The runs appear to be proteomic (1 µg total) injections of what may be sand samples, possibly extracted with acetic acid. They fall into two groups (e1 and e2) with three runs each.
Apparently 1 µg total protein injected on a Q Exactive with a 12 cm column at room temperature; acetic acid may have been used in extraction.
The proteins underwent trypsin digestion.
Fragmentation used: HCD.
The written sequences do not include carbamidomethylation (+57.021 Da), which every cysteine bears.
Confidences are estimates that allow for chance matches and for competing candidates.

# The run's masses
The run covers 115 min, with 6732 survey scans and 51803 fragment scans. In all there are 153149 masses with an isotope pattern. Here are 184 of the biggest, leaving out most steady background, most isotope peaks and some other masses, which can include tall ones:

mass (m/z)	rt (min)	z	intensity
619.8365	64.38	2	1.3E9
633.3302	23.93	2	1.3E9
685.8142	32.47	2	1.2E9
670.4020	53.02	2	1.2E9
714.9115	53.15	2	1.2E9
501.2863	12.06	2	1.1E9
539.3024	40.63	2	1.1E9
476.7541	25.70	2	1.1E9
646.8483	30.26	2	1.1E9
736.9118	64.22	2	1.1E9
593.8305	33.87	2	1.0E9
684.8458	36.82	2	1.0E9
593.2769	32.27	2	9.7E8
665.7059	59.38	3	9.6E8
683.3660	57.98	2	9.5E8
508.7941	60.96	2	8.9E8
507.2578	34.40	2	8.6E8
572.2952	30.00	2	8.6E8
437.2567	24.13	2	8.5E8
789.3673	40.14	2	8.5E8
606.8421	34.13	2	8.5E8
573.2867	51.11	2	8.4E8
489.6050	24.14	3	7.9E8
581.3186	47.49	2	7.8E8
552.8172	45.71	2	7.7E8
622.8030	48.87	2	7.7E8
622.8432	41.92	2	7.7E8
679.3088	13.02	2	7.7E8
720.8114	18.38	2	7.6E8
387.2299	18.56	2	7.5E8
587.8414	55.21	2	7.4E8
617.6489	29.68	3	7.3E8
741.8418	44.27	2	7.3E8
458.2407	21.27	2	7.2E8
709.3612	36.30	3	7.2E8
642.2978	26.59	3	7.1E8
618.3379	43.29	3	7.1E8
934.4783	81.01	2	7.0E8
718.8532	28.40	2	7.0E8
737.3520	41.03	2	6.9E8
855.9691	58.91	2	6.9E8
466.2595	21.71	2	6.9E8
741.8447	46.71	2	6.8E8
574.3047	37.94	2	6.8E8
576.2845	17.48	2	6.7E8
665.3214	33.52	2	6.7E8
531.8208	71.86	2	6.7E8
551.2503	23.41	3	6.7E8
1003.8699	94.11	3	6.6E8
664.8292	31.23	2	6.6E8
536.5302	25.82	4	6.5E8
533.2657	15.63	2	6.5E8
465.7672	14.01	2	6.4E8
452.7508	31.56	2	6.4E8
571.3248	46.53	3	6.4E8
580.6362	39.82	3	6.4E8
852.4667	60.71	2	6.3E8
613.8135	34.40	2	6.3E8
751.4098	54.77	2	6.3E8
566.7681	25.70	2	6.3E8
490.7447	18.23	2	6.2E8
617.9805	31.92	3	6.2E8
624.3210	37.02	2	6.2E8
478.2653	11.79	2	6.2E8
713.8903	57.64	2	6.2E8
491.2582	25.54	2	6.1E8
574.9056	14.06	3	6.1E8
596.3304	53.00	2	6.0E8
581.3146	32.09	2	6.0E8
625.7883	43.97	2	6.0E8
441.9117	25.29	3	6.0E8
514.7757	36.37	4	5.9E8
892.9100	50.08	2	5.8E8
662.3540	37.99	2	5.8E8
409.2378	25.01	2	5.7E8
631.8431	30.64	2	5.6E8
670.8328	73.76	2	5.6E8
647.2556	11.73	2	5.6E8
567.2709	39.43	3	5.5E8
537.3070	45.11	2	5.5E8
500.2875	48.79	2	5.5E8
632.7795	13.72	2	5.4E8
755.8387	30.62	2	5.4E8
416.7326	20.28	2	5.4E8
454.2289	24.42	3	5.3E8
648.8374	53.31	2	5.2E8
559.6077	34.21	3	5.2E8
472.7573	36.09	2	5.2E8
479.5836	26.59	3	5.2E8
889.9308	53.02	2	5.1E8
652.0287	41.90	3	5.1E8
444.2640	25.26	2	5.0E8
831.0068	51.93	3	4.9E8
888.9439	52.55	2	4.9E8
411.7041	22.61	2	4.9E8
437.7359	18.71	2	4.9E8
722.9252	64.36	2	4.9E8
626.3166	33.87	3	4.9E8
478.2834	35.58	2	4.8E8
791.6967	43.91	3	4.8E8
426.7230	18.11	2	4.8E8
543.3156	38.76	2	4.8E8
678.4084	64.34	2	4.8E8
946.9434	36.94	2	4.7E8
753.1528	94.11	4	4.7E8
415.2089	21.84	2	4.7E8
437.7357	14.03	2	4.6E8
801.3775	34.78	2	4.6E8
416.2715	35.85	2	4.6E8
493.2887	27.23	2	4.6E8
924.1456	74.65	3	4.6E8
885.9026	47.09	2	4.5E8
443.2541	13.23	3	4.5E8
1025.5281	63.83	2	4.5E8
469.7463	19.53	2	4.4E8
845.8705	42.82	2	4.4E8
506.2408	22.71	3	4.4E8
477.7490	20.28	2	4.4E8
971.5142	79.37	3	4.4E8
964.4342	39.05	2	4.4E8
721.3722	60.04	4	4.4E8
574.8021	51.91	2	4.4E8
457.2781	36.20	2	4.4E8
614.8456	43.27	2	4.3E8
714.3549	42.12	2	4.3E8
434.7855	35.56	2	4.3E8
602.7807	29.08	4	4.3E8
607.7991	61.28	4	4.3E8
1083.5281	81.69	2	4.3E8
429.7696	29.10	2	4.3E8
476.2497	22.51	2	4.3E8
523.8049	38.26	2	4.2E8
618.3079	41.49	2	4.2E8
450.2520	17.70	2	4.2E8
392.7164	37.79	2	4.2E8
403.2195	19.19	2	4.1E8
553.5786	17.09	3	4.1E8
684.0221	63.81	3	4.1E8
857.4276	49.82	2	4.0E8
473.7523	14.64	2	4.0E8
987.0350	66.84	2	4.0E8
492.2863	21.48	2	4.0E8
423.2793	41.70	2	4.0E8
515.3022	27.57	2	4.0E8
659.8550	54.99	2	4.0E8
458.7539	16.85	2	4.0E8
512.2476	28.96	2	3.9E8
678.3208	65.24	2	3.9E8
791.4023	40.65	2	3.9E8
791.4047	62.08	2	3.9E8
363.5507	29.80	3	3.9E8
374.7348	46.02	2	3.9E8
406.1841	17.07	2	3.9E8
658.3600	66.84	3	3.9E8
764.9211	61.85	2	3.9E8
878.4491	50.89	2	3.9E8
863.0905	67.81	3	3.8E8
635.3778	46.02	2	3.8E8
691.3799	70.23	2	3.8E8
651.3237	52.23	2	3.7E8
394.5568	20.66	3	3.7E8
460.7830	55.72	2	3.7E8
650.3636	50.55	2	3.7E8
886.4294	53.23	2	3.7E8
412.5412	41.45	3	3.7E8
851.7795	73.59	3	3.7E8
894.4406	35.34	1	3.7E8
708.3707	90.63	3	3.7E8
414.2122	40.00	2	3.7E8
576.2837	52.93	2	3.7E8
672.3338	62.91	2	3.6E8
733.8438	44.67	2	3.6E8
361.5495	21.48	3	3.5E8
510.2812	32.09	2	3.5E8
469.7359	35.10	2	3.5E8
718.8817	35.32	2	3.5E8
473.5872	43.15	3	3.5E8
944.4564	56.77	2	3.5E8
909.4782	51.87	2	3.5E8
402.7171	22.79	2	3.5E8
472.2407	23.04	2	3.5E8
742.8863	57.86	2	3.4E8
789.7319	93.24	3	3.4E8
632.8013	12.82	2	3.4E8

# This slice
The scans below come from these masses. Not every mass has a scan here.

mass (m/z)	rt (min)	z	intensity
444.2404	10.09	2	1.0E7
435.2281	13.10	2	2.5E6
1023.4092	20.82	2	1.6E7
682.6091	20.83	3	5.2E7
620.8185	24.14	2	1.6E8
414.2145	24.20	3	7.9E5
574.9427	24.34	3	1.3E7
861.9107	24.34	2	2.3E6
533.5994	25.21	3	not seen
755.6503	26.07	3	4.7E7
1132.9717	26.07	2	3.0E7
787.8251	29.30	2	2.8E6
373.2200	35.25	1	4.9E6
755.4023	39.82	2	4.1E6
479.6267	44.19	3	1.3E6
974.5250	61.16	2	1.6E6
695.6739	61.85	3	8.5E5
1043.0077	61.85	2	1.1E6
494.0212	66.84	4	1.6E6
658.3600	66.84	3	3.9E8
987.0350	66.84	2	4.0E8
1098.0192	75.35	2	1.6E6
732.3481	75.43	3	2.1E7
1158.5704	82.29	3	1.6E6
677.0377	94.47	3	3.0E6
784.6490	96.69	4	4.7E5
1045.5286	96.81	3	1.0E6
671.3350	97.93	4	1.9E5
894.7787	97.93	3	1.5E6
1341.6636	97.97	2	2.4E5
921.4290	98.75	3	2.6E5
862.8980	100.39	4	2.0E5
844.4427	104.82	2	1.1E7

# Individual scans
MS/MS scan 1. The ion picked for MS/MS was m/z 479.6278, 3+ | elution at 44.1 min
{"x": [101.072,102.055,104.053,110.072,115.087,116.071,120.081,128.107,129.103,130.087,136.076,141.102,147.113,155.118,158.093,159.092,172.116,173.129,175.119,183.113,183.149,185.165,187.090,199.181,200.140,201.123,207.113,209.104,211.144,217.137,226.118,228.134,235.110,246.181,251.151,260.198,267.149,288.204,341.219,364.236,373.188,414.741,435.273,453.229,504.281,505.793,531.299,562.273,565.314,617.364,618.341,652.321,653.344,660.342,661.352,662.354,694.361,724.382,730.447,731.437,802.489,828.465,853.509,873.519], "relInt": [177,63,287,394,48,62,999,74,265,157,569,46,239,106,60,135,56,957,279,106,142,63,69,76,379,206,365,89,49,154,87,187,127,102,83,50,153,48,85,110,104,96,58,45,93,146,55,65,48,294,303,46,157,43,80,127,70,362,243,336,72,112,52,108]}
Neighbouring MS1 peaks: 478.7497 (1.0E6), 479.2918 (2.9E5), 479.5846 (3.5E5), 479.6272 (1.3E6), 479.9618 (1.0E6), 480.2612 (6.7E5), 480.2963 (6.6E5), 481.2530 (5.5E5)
Ranked matches:
- TVLLHAAPQFIVK (99%)
Fragment matches:
y1	147.113
y2	246.181
y7	802.489
y8	873.519
y9 2+	505.793
b2	201.123
y1-H2O	129.103
y1-NH3	130.087
y5-NH3	617.364
b2-H2O	183.113
a2	173.129
int(LLH)	364.236
int(PQF)	373.188
int(LLHA)	435.273
imm(Q)	101.072
imm(H)	110.072
imm(F)	120.081

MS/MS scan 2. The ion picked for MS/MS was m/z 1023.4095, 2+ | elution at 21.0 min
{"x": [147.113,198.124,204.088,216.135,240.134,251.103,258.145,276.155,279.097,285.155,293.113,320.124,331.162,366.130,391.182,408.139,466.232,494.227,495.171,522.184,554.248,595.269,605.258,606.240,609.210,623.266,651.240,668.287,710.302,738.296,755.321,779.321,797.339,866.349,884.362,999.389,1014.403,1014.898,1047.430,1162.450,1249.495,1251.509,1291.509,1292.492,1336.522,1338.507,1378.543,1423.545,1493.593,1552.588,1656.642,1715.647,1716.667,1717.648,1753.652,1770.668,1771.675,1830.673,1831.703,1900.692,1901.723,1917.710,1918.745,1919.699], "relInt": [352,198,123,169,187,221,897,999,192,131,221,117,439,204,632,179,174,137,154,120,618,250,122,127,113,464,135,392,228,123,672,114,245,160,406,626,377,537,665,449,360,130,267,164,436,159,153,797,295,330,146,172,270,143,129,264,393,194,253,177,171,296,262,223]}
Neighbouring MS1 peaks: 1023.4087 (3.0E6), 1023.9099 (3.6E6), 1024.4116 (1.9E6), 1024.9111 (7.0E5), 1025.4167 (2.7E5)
Ranked matches:
- KSDYESSSDYESNYDEK (99%)
Fragment matches:
y1	147.113
y2	276.155
y3	391.182
y4	554.248
y5	668.287
y6	755.321
y8	1047.430
y10	1249.495
y11	1336.522
y12	1423.545
y13	1552.588
y14	1715.647
y15	1830.673
y16	1917.710
b2	216.135
b3	331.162
b4	494.227
b5	623.266
b6	710.302
b7	797.339
b8	884.362
b9	999.389
b10	1162.450
b11	1291.509
b12	1378.543
b15	1770.668
y2-H2O	258.145
y6-NH3	738.296
y16-NH3	1900.692
b2-H2O	198.124
b5-H2O	605.258
b5-NH3	606.240
b7-H2O	779.321
b8-H2O	866.349
b15-NH3	1753.652
a4	466.232
a5	595.269
precursor-H2O 2+	1014.403
precursor-NH3 2+	1014.898
int(DY-CO)	251.103
int(DY)	279.097
int(YE)	293.113
int(SDY)	366.130
int(DYE)	408.139
int(SDYE)	495.171
int(NYDE)	522.184
b15 M+1	1771.675

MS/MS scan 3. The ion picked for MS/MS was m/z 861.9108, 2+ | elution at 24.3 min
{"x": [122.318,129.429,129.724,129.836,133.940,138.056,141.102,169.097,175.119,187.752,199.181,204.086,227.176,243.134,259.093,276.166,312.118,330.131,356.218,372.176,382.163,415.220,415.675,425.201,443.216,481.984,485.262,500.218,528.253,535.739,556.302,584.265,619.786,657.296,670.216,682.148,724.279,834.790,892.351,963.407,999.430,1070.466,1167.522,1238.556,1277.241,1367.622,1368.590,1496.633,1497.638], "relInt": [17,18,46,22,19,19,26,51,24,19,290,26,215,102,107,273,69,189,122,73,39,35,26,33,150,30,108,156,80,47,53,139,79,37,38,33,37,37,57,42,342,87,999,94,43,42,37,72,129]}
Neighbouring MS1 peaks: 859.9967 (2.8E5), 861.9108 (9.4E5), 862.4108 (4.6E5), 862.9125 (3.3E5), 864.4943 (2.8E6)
Ranked matches:
- IIEEAPAPNMEHDTR (99%)
Fragment matches:
y1	175.119
y2	276.166
y4	528.253
y5	657.296
y8	999.430
y8 2+	500.218
y9	1070.466
y9 2+	535.739
y10	1167.522
y10 2+	584.265
y11	1238.556
y11 2+	619.786
y13	1496.633
b2	227.176
b3	356.218
b4	485.262
b5	556.302
a2	199.181
int(AP-CO)	141.102
int(AP)	169.097
int(IE)	243.134
int(EE)	259.093
int(EEA-H2O)	312.118
int(EEA)	330.131
int(IEE)	372.176
int(IEEA)	443.216
y13 M+1	1497.638

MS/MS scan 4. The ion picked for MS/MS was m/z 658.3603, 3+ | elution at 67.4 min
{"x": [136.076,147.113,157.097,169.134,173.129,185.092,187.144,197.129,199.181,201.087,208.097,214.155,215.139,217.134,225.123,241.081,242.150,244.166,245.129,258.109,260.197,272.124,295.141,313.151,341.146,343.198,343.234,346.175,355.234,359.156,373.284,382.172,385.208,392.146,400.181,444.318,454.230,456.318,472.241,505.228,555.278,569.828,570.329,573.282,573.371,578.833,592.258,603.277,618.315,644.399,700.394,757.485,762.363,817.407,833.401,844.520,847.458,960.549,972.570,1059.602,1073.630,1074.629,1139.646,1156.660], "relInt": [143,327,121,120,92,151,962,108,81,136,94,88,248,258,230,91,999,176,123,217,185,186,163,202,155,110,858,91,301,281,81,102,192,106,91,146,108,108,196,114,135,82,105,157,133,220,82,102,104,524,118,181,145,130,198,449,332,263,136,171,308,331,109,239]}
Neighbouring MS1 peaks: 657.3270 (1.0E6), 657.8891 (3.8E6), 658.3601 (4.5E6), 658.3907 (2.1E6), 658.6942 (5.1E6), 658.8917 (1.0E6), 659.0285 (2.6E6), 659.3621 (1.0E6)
Ranked matches:
- TIQETPFPSQSIAEALIK (99%)
Fragment matches:
y1	147.113
y2	260.197
y3	373.284
y3 2+	187.144
y4	444.318
y6	644.399
y7	757.485
y8	844.520
y9	972.570
y10	1059.602
y11	1156.660
y11 2+	578.833
b2	215.139
b3	343.198
b4	472.241
b7	817.407
y11-H2O 2+	569.828
b2-H2O	197.129
b4-H2O	454.230
b5-H2O	555.278
int(AEA)	272.124
int(PSQ-H2O)	295.141
int(PSQ)	313.151
int(QET-H2O)	341.146
int(TPF)	346.175
int(QET)	359.156
int(IAEA)	385.208
int(PSQS)	400.181
y11-H2O 2+ M+1	570.329
Another precursor seems to contribute: LQLLFDEIPVK, charge 2, m/z 657.89; its peaks: b2 242.150, y3 343.234, b3 355.234, y4 456.318, y6 700.394, y7 847.458, y9 1073.630

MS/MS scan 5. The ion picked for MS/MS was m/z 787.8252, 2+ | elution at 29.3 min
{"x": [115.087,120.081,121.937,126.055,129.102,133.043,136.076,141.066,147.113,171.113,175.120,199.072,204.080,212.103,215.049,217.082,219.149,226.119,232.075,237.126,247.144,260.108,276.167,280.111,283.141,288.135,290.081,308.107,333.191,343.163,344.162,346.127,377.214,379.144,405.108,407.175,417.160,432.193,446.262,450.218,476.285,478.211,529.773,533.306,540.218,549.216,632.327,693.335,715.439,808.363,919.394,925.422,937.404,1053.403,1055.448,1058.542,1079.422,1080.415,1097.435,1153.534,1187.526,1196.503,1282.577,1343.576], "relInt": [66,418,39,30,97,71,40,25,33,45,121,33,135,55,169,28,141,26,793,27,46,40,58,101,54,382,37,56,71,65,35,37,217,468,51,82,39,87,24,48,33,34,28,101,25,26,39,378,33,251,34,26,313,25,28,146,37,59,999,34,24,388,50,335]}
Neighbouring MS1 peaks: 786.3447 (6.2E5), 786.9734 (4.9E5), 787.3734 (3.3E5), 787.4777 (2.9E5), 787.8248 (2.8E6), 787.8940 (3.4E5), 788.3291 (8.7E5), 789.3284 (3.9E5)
Ranked matches:
- ACFVCEDCGVTTR (99%)
Fragment matches:
y1	175.120
y2	276.167
y3	377.214
y4	476.285
y5	533.306
y6	693.335
y7	808.363
y8	937.404
y9	1097.435
y9 2+	549.216
y10	1196.503
y11	1343.576
b2	232.075
b3	379.144
b4	478.211
y8-H2O	919.394
y9-H2O	1079.422
y9-NH3	1080.415
y9-H2O 2+	540.218
a2	204.080
a4	450.218
int(FV-CO)	219.149
int(FV)	247.144
int(VC)	260.108
int(CF-CO)	280.111
int(CE)	290.081
int(CF)	308.107
int(CED)	405.108
int(CFV)	407.175
imm(F)	120.081
imm(C(cam))	133.043

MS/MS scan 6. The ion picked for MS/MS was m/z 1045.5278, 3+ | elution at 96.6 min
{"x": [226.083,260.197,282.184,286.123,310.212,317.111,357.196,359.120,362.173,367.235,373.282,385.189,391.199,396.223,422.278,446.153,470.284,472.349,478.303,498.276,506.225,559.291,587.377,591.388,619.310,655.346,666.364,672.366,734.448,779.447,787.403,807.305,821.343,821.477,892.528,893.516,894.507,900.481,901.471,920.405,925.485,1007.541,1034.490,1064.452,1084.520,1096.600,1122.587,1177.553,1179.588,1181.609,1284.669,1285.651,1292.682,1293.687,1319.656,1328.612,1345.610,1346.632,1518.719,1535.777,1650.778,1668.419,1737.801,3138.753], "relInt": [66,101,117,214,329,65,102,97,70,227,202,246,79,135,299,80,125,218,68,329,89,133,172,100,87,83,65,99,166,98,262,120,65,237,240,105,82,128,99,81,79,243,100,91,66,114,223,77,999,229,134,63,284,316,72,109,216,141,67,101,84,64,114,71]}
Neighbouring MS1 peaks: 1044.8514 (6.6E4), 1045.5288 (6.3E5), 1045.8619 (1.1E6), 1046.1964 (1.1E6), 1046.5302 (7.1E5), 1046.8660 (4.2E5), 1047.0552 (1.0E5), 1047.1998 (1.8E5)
Ranked matches:
- GMPVLPALNYLDLSDNELGDDASFDVLIK (99%)
Fragment matches:
y2	260.197
y3	373.282
y4	472.349
y5	587.377
y6	734.448
y7	821.477
y8	892.528
y9	1007.541
y11	1179.588
y12	1292.682
y14	1535.777
y15	1650.778
y16	1737.801
b3	286.123
b4	385.189
b5	498.276
b7	666.364
b8	779.447
b12	1284.669
y14-NH3	1518.719
a4	357.196
a5	470.284
int(LPA)	282.184
int(PVL)	310.212
int(SDN)	317.111
int(DNE)	359.120
int(FDV)	362.173
int(LNY)	391.199
int(PALN)	396.223
int(SDNE)	446.153
int(PVLPA)	478.303
int(NYLD)	506.225
int(PALNY)	559.291
int(PVLPAL)	591.388
y12 M+1	1293.687

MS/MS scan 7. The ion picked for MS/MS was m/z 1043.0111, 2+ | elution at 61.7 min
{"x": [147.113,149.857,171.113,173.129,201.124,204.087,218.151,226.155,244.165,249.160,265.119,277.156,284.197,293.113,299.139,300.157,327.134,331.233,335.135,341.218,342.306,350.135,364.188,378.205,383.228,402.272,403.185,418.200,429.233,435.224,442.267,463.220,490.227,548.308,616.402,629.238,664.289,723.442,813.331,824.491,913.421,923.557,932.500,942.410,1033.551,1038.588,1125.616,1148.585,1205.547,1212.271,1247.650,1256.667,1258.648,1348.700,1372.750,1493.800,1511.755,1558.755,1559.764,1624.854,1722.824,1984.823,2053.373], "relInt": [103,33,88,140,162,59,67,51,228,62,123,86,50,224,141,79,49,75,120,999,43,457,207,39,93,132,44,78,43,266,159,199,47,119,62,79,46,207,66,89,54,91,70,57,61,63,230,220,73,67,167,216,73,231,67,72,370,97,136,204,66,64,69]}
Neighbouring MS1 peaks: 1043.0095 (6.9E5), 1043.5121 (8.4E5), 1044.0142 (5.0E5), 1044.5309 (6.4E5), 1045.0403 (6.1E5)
Ranked matches:
- SLYYGNMMSDVTPALTPPK (99%)
Fragment matches:
y1	147.113
y2	244.165
y3	341.218
y4	442.267
y7	723.442
y8	824.491
y9	923.557
y10	1038.588
y11	1125.616
y12	1256.667
y15	1558.755
b2	201.124
b3	364.188
y2-H2O	226.155
a2	173.129
int(YGN)	335.135
int(TPAL)	383.228
int(SDVT)	403.185
y15 M+1	1559.764

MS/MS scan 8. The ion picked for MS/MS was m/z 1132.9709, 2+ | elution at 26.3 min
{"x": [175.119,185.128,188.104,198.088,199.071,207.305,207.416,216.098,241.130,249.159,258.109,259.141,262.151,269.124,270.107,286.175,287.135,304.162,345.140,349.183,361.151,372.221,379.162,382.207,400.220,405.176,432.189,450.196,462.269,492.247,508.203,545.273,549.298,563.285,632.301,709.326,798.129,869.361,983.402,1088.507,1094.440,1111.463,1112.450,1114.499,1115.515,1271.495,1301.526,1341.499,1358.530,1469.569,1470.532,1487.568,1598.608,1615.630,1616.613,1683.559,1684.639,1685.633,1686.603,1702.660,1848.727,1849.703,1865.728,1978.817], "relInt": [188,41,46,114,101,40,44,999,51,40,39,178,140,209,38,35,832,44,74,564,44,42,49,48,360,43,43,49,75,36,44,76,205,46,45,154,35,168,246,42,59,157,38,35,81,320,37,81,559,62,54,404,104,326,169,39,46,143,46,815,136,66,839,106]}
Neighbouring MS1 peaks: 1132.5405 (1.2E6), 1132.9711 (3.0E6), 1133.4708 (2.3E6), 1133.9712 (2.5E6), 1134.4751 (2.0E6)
Ranked matches:
- NTAIYSQESCQNCCSISSR (99%)
Fragment matches:
y1	175.119
y2	262.151
y3	349.183
y4	462.269
y5	549.298
y6	709.326
y7	869.361
y8	983.402
y9	1111.463
y10	1271.495
y11	1358.530
y12	1487.568
y13	1615.630
y14	1702.660
y15	1865.728
y16	1978.817
b2	216.098
b3	287.135
b4	400.220
b5	563.285
y9-NH3	1094.440
y11-NH3	1341.499
y12-H2O	1469.569
y12-NH3	1470.532
y13-NH3	1598.608
y14-H2O	1684.639
y14-NH3	1685.633
b2-H2O	198.088
b2-NH3	199.071
b3-H2O	269.124
b3-NH3	270.107
b4-H2O	382.207
b5-H2O	545.273
b6-H2O	632.301
a2	188.104
a3	259.141
int(AI)	185.128
int(QE)	258.109
int(TAI)	286.175
int(SQE)	345.140
int(YSQ-H2O)	361.151
int(YSQ)	379.162
int(IYSQ)	492.247
int(YSQE)	508.203

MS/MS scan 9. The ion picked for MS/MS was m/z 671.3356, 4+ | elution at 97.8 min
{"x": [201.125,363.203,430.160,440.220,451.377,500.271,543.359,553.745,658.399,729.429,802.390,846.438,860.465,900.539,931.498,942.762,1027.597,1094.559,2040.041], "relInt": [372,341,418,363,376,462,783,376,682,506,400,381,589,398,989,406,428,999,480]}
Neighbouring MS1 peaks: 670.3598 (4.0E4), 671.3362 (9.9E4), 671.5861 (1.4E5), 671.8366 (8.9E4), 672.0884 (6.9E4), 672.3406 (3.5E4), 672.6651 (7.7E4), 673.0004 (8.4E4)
Ranked matches:
- LSLADAGDGLEDANFVYAMADAAILR (90%)
Fragment matches:
y5	543.359
y6	658.399
y7	729.429
y8	860.465
y9	931.498
y10	1094.559
b2	201.125
b5	500.271

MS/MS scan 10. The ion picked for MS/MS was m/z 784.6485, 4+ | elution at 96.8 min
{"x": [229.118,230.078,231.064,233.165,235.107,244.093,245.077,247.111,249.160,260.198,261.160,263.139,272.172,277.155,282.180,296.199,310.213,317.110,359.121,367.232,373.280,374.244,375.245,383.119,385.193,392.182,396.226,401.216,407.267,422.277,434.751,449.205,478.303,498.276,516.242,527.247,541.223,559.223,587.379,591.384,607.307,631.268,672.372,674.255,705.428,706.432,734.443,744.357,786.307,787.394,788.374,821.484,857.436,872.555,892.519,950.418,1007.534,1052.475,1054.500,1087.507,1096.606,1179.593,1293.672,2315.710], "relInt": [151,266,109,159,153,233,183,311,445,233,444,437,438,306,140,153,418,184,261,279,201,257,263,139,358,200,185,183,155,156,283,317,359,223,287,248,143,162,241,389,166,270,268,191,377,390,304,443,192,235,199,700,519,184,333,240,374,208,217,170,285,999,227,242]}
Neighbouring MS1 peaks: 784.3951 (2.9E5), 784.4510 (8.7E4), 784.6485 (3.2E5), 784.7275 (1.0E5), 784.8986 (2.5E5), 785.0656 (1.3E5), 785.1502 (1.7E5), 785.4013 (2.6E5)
Ranked matches:
- GMPVLPALNYLDLSDNELGDDASFDVLIK via the M+1 peak (90%)
Fragment matches:
y2	260.198
y3	373.280
y5	587.379
y6	734.443
y7	821.484
y8	892.519
y9	1007.534
y11	1179.593
b4	385.193
b5	498.276
int(LPA)	282.180
int(PVL)	310.213
int(SDN)	317.110
int(DNE)	359.121
int(YLD)	392.182
int(PALN)	396.226
int(PVLP)	407.267
int(SFDV)	449.205
int(PVLPA)	478.303
int(PVLPAL)	591.384
int(PALNYL)	672.372

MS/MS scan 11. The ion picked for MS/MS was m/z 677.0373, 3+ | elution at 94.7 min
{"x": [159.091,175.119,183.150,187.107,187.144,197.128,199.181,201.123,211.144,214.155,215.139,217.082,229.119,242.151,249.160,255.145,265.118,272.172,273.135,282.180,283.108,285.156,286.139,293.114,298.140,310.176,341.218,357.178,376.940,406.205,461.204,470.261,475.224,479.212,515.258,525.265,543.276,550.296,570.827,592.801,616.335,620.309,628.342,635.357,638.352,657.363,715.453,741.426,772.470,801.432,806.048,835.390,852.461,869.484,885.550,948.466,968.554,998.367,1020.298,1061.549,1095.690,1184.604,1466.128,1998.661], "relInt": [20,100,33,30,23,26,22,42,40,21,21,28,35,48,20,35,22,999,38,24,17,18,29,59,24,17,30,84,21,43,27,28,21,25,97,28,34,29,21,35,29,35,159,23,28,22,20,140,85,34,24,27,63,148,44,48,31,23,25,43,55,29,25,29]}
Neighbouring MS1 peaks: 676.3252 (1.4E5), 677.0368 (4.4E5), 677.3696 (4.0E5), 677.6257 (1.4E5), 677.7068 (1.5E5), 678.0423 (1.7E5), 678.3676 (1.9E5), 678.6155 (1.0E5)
Ranked matches: unidentified

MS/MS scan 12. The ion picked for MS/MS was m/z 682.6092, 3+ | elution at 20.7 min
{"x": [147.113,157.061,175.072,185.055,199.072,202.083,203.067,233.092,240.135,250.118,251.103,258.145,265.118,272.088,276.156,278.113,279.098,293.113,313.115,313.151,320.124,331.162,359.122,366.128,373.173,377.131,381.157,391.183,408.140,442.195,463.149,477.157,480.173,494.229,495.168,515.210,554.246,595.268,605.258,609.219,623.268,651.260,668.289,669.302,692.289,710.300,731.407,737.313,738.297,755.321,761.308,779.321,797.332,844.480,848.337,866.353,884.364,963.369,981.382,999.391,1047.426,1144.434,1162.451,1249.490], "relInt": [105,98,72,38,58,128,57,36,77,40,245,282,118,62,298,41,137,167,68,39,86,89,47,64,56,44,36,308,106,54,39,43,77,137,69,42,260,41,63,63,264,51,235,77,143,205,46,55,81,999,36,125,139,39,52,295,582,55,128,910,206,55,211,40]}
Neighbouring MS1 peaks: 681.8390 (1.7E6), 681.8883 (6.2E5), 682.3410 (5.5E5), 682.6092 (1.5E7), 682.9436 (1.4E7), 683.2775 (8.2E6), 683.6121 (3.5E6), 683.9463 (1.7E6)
Same neutral mass as scan 2, at another charge and at about the same time. Recurring here: scan 2's y1, y2, y3, y4, y5, y6, y8 and y10.
Ranked matches:
- KSDYESSSDYESNYDEK (99%)
Fragment matches:
y1	147.113
y2	276.156
y3	391.183
y4	554.246
y5	668.289
y6	755.321
y8	1047.426
y10	1249.490
b3	331.162
b4	494.229
b5	623.268
b6	710.300
b7	797.332
b8	884.364
b9	999.391
b10	1162.451
y2-H2O	258.145
y3-H2O	373.173
y5-NH3	651.260
y6-H2O	737.313
y6-NH3	738.297
y8-H2O 2+	515.210
b3-H2O	313.151
b5-H2O	605.258
b6-H2O	692.289
b7-H2O	779.321
b8-H2O	866.353
b9-H2O	981.382
b10-H2O	1144.434
int(SS-H2O)	157.061
int(SS)	175.072
int(SD-H2O)	185.055
int(SN)	202.083
int(SD)	203.067
int(NY-CO)	250.118
int(DY-CO)	251.103
int(YE-CO)	265.118
int(NY)	278.113
int(DY)	279.098
int(YE)	293.113
int(SDY)	366.128
int(SSSD)	377.131
int(DYE)	408.140
int(SNYD)	480.173

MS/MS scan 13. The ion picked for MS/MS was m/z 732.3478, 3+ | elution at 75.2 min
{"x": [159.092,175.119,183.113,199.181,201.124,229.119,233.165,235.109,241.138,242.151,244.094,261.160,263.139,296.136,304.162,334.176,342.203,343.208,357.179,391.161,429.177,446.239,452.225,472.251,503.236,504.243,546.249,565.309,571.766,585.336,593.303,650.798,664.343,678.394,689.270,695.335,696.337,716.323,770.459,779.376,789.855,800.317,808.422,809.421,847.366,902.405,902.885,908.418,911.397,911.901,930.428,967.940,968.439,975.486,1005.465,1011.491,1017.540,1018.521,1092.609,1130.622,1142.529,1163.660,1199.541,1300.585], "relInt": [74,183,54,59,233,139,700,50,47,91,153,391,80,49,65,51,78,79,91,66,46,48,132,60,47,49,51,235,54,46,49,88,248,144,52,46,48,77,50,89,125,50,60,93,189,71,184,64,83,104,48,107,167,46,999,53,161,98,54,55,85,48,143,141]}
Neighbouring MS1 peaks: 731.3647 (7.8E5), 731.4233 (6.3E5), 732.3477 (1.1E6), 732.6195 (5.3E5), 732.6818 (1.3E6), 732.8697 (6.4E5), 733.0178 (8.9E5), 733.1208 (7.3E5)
Ranked matches:
- LFLQDFMTGHPEDAFAAER (99%)
Fragment matches:
y1	175.119
y2	304.162
y4	446.239
y5	593.303
y6	664.343
y7	779.376
y8	908.418
y9	1005.465
y9 2+	503.236
y10	1142.529
y10 2+	571.766
y11	1199.541
y12	1300.585
y12 2+	650.798
y13 2+	716.323
y14 2+	789.855
y15 2+	847.366
y16 2+	911.397
y17 2+	967.940
b2	261.160
y16-NH3 2+	902.885
b16-NH3 2+	902.405
a2	233.165
int(LQ)	242.151
int(QD)	244.094
int(TGH)	296.136
int(LQD)	357.179
int(QDF)	391.161
int(FLQD)	504.243
y16 2+ M+1	911.901
y17 2+ M+1	968.439

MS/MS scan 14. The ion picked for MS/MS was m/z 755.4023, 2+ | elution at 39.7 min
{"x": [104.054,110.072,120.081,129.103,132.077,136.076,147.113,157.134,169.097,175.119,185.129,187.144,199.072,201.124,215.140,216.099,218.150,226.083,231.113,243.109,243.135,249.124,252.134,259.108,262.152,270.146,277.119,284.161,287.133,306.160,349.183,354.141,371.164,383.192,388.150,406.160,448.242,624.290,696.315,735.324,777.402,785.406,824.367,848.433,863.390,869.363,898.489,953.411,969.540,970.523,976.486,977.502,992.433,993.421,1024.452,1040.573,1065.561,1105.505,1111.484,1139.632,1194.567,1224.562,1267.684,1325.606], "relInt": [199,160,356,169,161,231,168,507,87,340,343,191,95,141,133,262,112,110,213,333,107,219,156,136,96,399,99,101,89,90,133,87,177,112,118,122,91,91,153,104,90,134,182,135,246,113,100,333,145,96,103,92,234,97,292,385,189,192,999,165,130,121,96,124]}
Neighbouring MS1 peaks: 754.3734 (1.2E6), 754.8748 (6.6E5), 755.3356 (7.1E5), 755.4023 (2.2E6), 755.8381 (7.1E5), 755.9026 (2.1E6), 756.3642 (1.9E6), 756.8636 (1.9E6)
Ranked matches:
- NQQVAALTHQMIR (99%)
Fragment matches:
y1	175.119
y6	785.406
y7	898.489
y8	969.540
y9	1040.573
y10	1139.632
y11	1267.684
b2	243.109
b3	371.164
b2-NH3	226.083
b3-NH3	354.141
imm(M)	104.054
imm(H)	110.072

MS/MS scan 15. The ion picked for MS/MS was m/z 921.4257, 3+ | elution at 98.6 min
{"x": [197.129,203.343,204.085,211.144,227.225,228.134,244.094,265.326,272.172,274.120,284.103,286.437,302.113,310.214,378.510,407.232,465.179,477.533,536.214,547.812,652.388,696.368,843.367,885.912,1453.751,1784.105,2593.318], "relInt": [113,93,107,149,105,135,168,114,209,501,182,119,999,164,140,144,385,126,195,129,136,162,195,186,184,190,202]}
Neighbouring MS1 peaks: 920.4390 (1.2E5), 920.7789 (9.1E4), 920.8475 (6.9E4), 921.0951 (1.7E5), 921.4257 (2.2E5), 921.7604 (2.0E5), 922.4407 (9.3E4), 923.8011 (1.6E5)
Ranked matches:
- DWYAPIVADAEAGFGGALNCFELM(ox)K via the M+1 peak (30%)
- DWYAPIVADAEAGFGGALN(deam)CFELM(ox)K (30%)
Fragment matches, taking the likeliest candidate:
y3	407.232
y6	843.367
b2	302.113
b3	465.179
b4	536.214
b2-H2O	284.103
a2	274.120
int(PI)	211.144
int(LN)	228.134
int(PIV)	310.214

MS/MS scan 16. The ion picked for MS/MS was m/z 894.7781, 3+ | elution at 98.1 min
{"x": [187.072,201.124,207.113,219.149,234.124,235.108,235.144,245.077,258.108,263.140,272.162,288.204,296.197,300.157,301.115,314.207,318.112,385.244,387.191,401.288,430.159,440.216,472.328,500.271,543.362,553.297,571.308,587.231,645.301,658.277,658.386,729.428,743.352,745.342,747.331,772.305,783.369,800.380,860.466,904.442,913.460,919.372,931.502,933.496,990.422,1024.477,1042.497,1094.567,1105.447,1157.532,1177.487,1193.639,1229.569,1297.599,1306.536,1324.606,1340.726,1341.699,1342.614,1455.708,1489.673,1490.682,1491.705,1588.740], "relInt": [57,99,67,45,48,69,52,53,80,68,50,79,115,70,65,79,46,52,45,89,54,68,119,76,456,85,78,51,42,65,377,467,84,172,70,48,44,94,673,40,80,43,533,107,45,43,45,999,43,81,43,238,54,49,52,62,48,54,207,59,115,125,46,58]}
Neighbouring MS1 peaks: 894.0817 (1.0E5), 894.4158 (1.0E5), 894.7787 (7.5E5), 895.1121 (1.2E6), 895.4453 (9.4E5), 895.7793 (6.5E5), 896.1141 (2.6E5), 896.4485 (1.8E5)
Same neutral mass as scan 9, at another charge and at about the same time. The peaks in common include scan 9's b2, b5, y5, y6, y7, y8, y9 and y10.
Ranked matches:
- LSLADAGDGLEDANFVYAMADAAILR (99%)
Fragment matches:
y2	288.204
y3	401.288
y4	472.328
y5	543.362
y6	658.386
y7	729.428
y8	860.466
y9	931.502
y10	1094.567
y11	1193.639
b2	201.124
b3	314.207
b4	385.244
b5	500.271
b6	571.308
b8	743.352
b9	800.380
b10	913.460
b11	1042.497
b12	1157.532
b14	1342.614
b15	1489.673
b16	1588.740
b3-H2O	296.197
b6-H2O	553.297
b14-H2O	1324.606
int(AD)	187.072
int(YA-CO)	207.113
int(YA)	235.108
int(VY-CO)	235.144
int(ED)	245.077
int(ADA)	258.108
int(VY)	263.140
int(SLA)	272.162
int(LAD)	300.157
int(DAN)	301.115
int(MAD)	318.112
int(EDAN)	430.159
b15 M+1	1490.682

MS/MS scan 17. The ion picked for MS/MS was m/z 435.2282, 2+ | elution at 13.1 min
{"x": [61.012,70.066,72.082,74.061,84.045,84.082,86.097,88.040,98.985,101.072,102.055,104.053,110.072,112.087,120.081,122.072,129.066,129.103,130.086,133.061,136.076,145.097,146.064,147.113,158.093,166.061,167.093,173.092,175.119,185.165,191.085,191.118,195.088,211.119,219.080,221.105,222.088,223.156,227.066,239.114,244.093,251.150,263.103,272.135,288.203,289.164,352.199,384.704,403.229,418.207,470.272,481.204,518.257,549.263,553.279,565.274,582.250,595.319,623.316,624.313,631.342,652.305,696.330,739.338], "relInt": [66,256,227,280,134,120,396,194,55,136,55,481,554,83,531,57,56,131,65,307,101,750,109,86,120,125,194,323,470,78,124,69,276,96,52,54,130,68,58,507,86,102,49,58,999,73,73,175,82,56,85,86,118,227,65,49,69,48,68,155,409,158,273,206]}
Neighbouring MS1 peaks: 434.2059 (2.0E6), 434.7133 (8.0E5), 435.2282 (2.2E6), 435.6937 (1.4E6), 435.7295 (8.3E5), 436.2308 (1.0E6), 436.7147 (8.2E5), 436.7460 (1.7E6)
Ranked matches:
- THLDDIR (99%)
Fragment matches:
y1	175.119
y2	288.203
y3	403.229
y4	518.257
y5	631.342
y6 2+	384.704
b2	239.114
b3	352.199
b5	582.250
y1-NH3	158.093
b2-H2O	221.105
a1	74.061
a2	211.119
int(HLDD)	481.204
imm(L/I)	86.097
imm(D)	88.040
imm(H)	110.072
imm(R-NH3)	112.087

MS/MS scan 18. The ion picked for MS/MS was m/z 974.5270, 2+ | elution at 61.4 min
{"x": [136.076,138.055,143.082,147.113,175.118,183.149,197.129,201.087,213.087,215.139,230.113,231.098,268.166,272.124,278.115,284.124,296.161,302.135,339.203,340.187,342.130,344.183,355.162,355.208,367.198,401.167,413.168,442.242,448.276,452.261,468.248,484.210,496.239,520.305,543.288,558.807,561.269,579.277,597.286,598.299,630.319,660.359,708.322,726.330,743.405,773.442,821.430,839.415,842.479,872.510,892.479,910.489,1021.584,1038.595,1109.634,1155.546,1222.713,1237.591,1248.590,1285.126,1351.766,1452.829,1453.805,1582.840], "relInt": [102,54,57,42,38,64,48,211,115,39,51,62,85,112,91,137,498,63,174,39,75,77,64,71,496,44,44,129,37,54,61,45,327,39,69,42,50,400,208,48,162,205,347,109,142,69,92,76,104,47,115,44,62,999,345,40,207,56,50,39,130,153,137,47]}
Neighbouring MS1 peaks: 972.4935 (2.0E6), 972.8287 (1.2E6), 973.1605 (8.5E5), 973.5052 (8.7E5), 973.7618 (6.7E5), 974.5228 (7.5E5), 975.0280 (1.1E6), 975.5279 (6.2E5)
Ranked matches:
- (pyro)-QLAAETELAPVVLSTSHAK (99%)
Fragment matches:
y1	147.113
y3	355.208
y4	442.242
y5	543.288
y6	630.319
y7	743.405
y8	842.479
y10	1038.595
y11	1109.634
y12	1222.713
y13	1351.766
b3	296.161
b4	367.198
b5	496.239
b6	597.286
b7	726.330
b8	839.415
y18-NH3 2+	910.489
b6-H2O	579.277
b7-H2O	708.322
a2	197.129
a3	268.166
a4	339.203
a5	468.248
int(AA)	143.082
int(AE)	201.087
int(ET-H2O)	213.087
int(ET)	231.098
int(AAE)	272.124
int(AET-H2O)	284.124
int(AET)	302.135
int(TEL)	344.183

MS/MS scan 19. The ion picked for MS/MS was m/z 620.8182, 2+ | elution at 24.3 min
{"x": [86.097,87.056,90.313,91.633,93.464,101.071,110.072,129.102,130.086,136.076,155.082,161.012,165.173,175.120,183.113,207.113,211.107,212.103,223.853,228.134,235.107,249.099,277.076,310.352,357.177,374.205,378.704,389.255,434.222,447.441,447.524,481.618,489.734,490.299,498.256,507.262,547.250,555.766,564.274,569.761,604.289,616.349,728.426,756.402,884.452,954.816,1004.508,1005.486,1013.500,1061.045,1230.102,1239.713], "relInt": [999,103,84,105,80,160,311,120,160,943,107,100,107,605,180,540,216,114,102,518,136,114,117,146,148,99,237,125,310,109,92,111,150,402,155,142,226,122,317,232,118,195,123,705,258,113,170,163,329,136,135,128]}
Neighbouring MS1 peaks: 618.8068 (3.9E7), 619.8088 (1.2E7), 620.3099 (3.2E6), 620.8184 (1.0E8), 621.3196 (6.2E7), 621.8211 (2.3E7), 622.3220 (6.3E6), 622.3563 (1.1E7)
Ranked matches:
- LNEQHETTIR (99%)
Fragment matches:
y1	175.120
y3	389.255
y4	490.299
y6	756.402
y6 2+	378.704
y7	884.452
y8	1013.500
y8 2+	507.262
y9 2+	564.274
b2	228.134
b3	357.177
y7-NH3 2+	434.222
y8-H2O 2+	498.256
y9-NH3 2+	555.766
b2-NH3	211.107
b5-H2O	604.289
imm(L/I)	86.097
imm(N)	87.056
imm(Q)	101.071
imm(H)	110.072

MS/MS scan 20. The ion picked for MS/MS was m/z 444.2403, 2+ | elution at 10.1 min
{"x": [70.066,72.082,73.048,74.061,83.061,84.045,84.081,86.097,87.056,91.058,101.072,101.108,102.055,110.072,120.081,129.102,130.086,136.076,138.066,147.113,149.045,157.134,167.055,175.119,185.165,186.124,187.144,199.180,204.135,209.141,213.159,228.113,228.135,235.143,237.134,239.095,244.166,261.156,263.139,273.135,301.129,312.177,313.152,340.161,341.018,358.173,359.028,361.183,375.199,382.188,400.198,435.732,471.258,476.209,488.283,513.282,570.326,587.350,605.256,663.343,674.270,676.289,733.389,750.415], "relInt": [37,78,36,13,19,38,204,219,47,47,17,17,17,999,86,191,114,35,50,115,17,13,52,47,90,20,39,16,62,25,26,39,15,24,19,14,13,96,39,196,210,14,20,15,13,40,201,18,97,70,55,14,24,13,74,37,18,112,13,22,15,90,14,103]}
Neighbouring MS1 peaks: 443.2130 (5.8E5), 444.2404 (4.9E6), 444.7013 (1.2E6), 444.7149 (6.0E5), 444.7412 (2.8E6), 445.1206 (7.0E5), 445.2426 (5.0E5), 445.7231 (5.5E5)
Ranked matches:
- HYVLNGGK (99%)
Fragment matches:
y1	147.113
y2	204.135
y3	261.156
y4	375.199
y5	488.283
y6	587.350
y7	750.415
b2	301.129
b3	400.198
b4	513.282
y1-H2O	129.102
y1-NH3	130.086
y2-H2O	186.124
y4-NH3	358.173
y5-NH3	471.258
y6-NH3	570.326
y7-NH3	733.389
b3-H2O	382.188
a2	273.135
int(VL-CO)	185.165
int(VL)	213.159
int(LN)	228.135
int(YV-CO)	235.143
int(YV)	263.139
imm(V)	72.082
imm(K-NH3)	84.081
imm(L/I)	86.097
imm(N)	87.056
imm(K)	101.108
imm(H)	110.072
imm(Y)	136.076

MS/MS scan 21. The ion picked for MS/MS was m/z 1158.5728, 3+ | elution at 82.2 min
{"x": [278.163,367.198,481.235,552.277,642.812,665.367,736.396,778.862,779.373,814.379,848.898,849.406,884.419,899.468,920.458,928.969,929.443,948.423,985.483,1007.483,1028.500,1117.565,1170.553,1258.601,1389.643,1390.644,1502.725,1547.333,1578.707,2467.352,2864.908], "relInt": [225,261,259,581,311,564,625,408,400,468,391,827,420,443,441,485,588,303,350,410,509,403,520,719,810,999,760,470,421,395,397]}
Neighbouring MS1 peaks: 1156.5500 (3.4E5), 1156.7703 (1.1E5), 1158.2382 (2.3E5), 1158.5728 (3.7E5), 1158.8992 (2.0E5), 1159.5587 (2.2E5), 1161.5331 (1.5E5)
Ranked matches: no confident match

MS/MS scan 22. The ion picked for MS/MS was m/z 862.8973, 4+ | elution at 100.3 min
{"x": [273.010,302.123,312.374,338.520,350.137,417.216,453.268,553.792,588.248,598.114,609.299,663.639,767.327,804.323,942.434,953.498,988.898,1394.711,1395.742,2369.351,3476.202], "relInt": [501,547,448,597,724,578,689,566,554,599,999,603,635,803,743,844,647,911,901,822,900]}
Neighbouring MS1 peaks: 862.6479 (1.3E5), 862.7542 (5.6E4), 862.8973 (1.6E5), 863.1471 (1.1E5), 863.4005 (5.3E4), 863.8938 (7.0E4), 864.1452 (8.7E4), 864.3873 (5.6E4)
Ranked matches:
- SHFTDSETGQDMEIIETMPLLEWFANNYK via the M+2 peak (60%)
Fragment matches:
y5	609.299
y7	942.434
y11	1394.711
b5	588.248
b7	804.323
int(PLLE)	453.268

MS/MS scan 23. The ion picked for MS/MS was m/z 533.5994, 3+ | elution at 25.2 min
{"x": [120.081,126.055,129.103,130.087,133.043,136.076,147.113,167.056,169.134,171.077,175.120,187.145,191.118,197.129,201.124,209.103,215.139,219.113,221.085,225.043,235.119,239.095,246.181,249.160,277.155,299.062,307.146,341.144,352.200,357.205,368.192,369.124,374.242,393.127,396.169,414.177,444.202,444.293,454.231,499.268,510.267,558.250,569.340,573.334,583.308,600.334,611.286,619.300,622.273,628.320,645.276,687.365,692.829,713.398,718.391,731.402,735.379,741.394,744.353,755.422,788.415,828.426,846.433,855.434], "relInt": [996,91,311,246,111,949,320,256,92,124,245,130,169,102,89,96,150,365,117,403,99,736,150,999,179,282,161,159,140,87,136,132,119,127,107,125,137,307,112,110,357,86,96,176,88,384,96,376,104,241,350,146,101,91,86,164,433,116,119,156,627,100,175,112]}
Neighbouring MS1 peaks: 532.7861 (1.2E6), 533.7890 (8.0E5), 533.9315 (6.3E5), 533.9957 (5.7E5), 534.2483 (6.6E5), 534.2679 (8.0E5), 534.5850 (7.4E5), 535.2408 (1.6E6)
Ranked matches:
- LTHFEINVSNHCK (99%)
Fragment matches:
y1	147.113
y2	307.146
y3	444.202
y4	558.250
y5	645.276
y6	744.353
y11 2+	692.829
b2	215.139
b3	352.200
b4	499.268
b5	628.320
b6	741.394
b7	855.434
y1-H2O	129.103
y1-NH3	130.087
b2-H2O	197.129
a2	187.145
a6	713.398
int(HFE-H2O)	396.169
int(HFE)	414.177
imm(F)	120.081
imm(C(cam))	133.043
Another precursor seems to contribute: YITSPENLK, charge 2, m/z 532.79; its peaks: b2 277.155, y3 374.242, y5 600.334, y6 687.365, y7 788.415

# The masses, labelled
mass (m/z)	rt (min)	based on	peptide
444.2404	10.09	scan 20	HYVLNGGK
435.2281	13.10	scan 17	THLDDIR
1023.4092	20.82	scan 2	KSDYESSSDYESNYDEK
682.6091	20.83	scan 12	KSDYESSSDYESNYDEK
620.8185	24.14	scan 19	LNEQHETTIR
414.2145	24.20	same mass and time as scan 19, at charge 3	LNEQHETTIR
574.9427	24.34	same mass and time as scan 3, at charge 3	IIEEAPAPNMEHDTR
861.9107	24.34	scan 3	IIEEAPAPNMEHDTR
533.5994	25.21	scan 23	LTHFEINVSNHCK
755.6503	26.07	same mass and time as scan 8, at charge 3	NTAIYSQESCQNCCSISSR
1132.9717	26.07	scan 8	NTAIYSQESCQNCCSISSR
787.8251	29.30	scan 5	ACFVCEDCGVTTR
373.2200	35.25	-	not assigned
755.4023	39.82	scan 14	NQQVAALTHQMIR
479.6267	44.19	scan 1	TVLLHAAPQFIVK
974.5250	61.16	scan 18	(pyro)-QLAAETELAPVVLSTSHAK
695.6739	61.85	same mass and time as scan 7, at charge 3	SLYYGNMMSDVTPALTPPK
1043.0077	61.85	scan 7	SLYYGNMMSDVTPALTPPK
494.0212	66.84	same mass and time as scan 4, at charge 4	TIQETPFPSQSIAEALIK
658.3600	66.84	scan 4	TIQETPFPSQSIAEALIK
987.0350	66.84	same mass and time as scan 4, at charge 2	TIQETPFPSQSIAEALIK
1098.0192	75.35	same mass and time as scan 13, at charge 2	LFLQDFMTGHPEDAFAAER
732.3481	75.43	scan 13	LFLQDFMTGHPEDAFAAER
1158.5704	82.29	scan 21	not assigned
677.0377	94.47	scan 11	not assigned
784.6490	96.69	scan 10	GMPVLPALNYLDLSDNELGDDASFDVLIK via the M+1 peak
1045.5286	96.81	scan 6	GMPVLPALNYLDLSDNELGDDASFDVLIK
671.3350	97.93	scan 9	LSLADAGDGLEDANFVYAMADAAILR
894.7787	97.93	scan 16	LSLADAGDGLEDANFVYAMADAAILR
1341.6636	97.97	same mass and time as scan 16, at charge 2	LSLADAGDGLEDANFVYAMADAAILR
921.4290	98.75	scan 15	DWYAPIVADAEAGFGGALNCFELM(ox)K via the M+1 peak (only a guess)
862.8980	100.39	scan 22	SHFTDSETGQDMEIIETMPLLEWFANNYK via the M+2 peak (uncertain)
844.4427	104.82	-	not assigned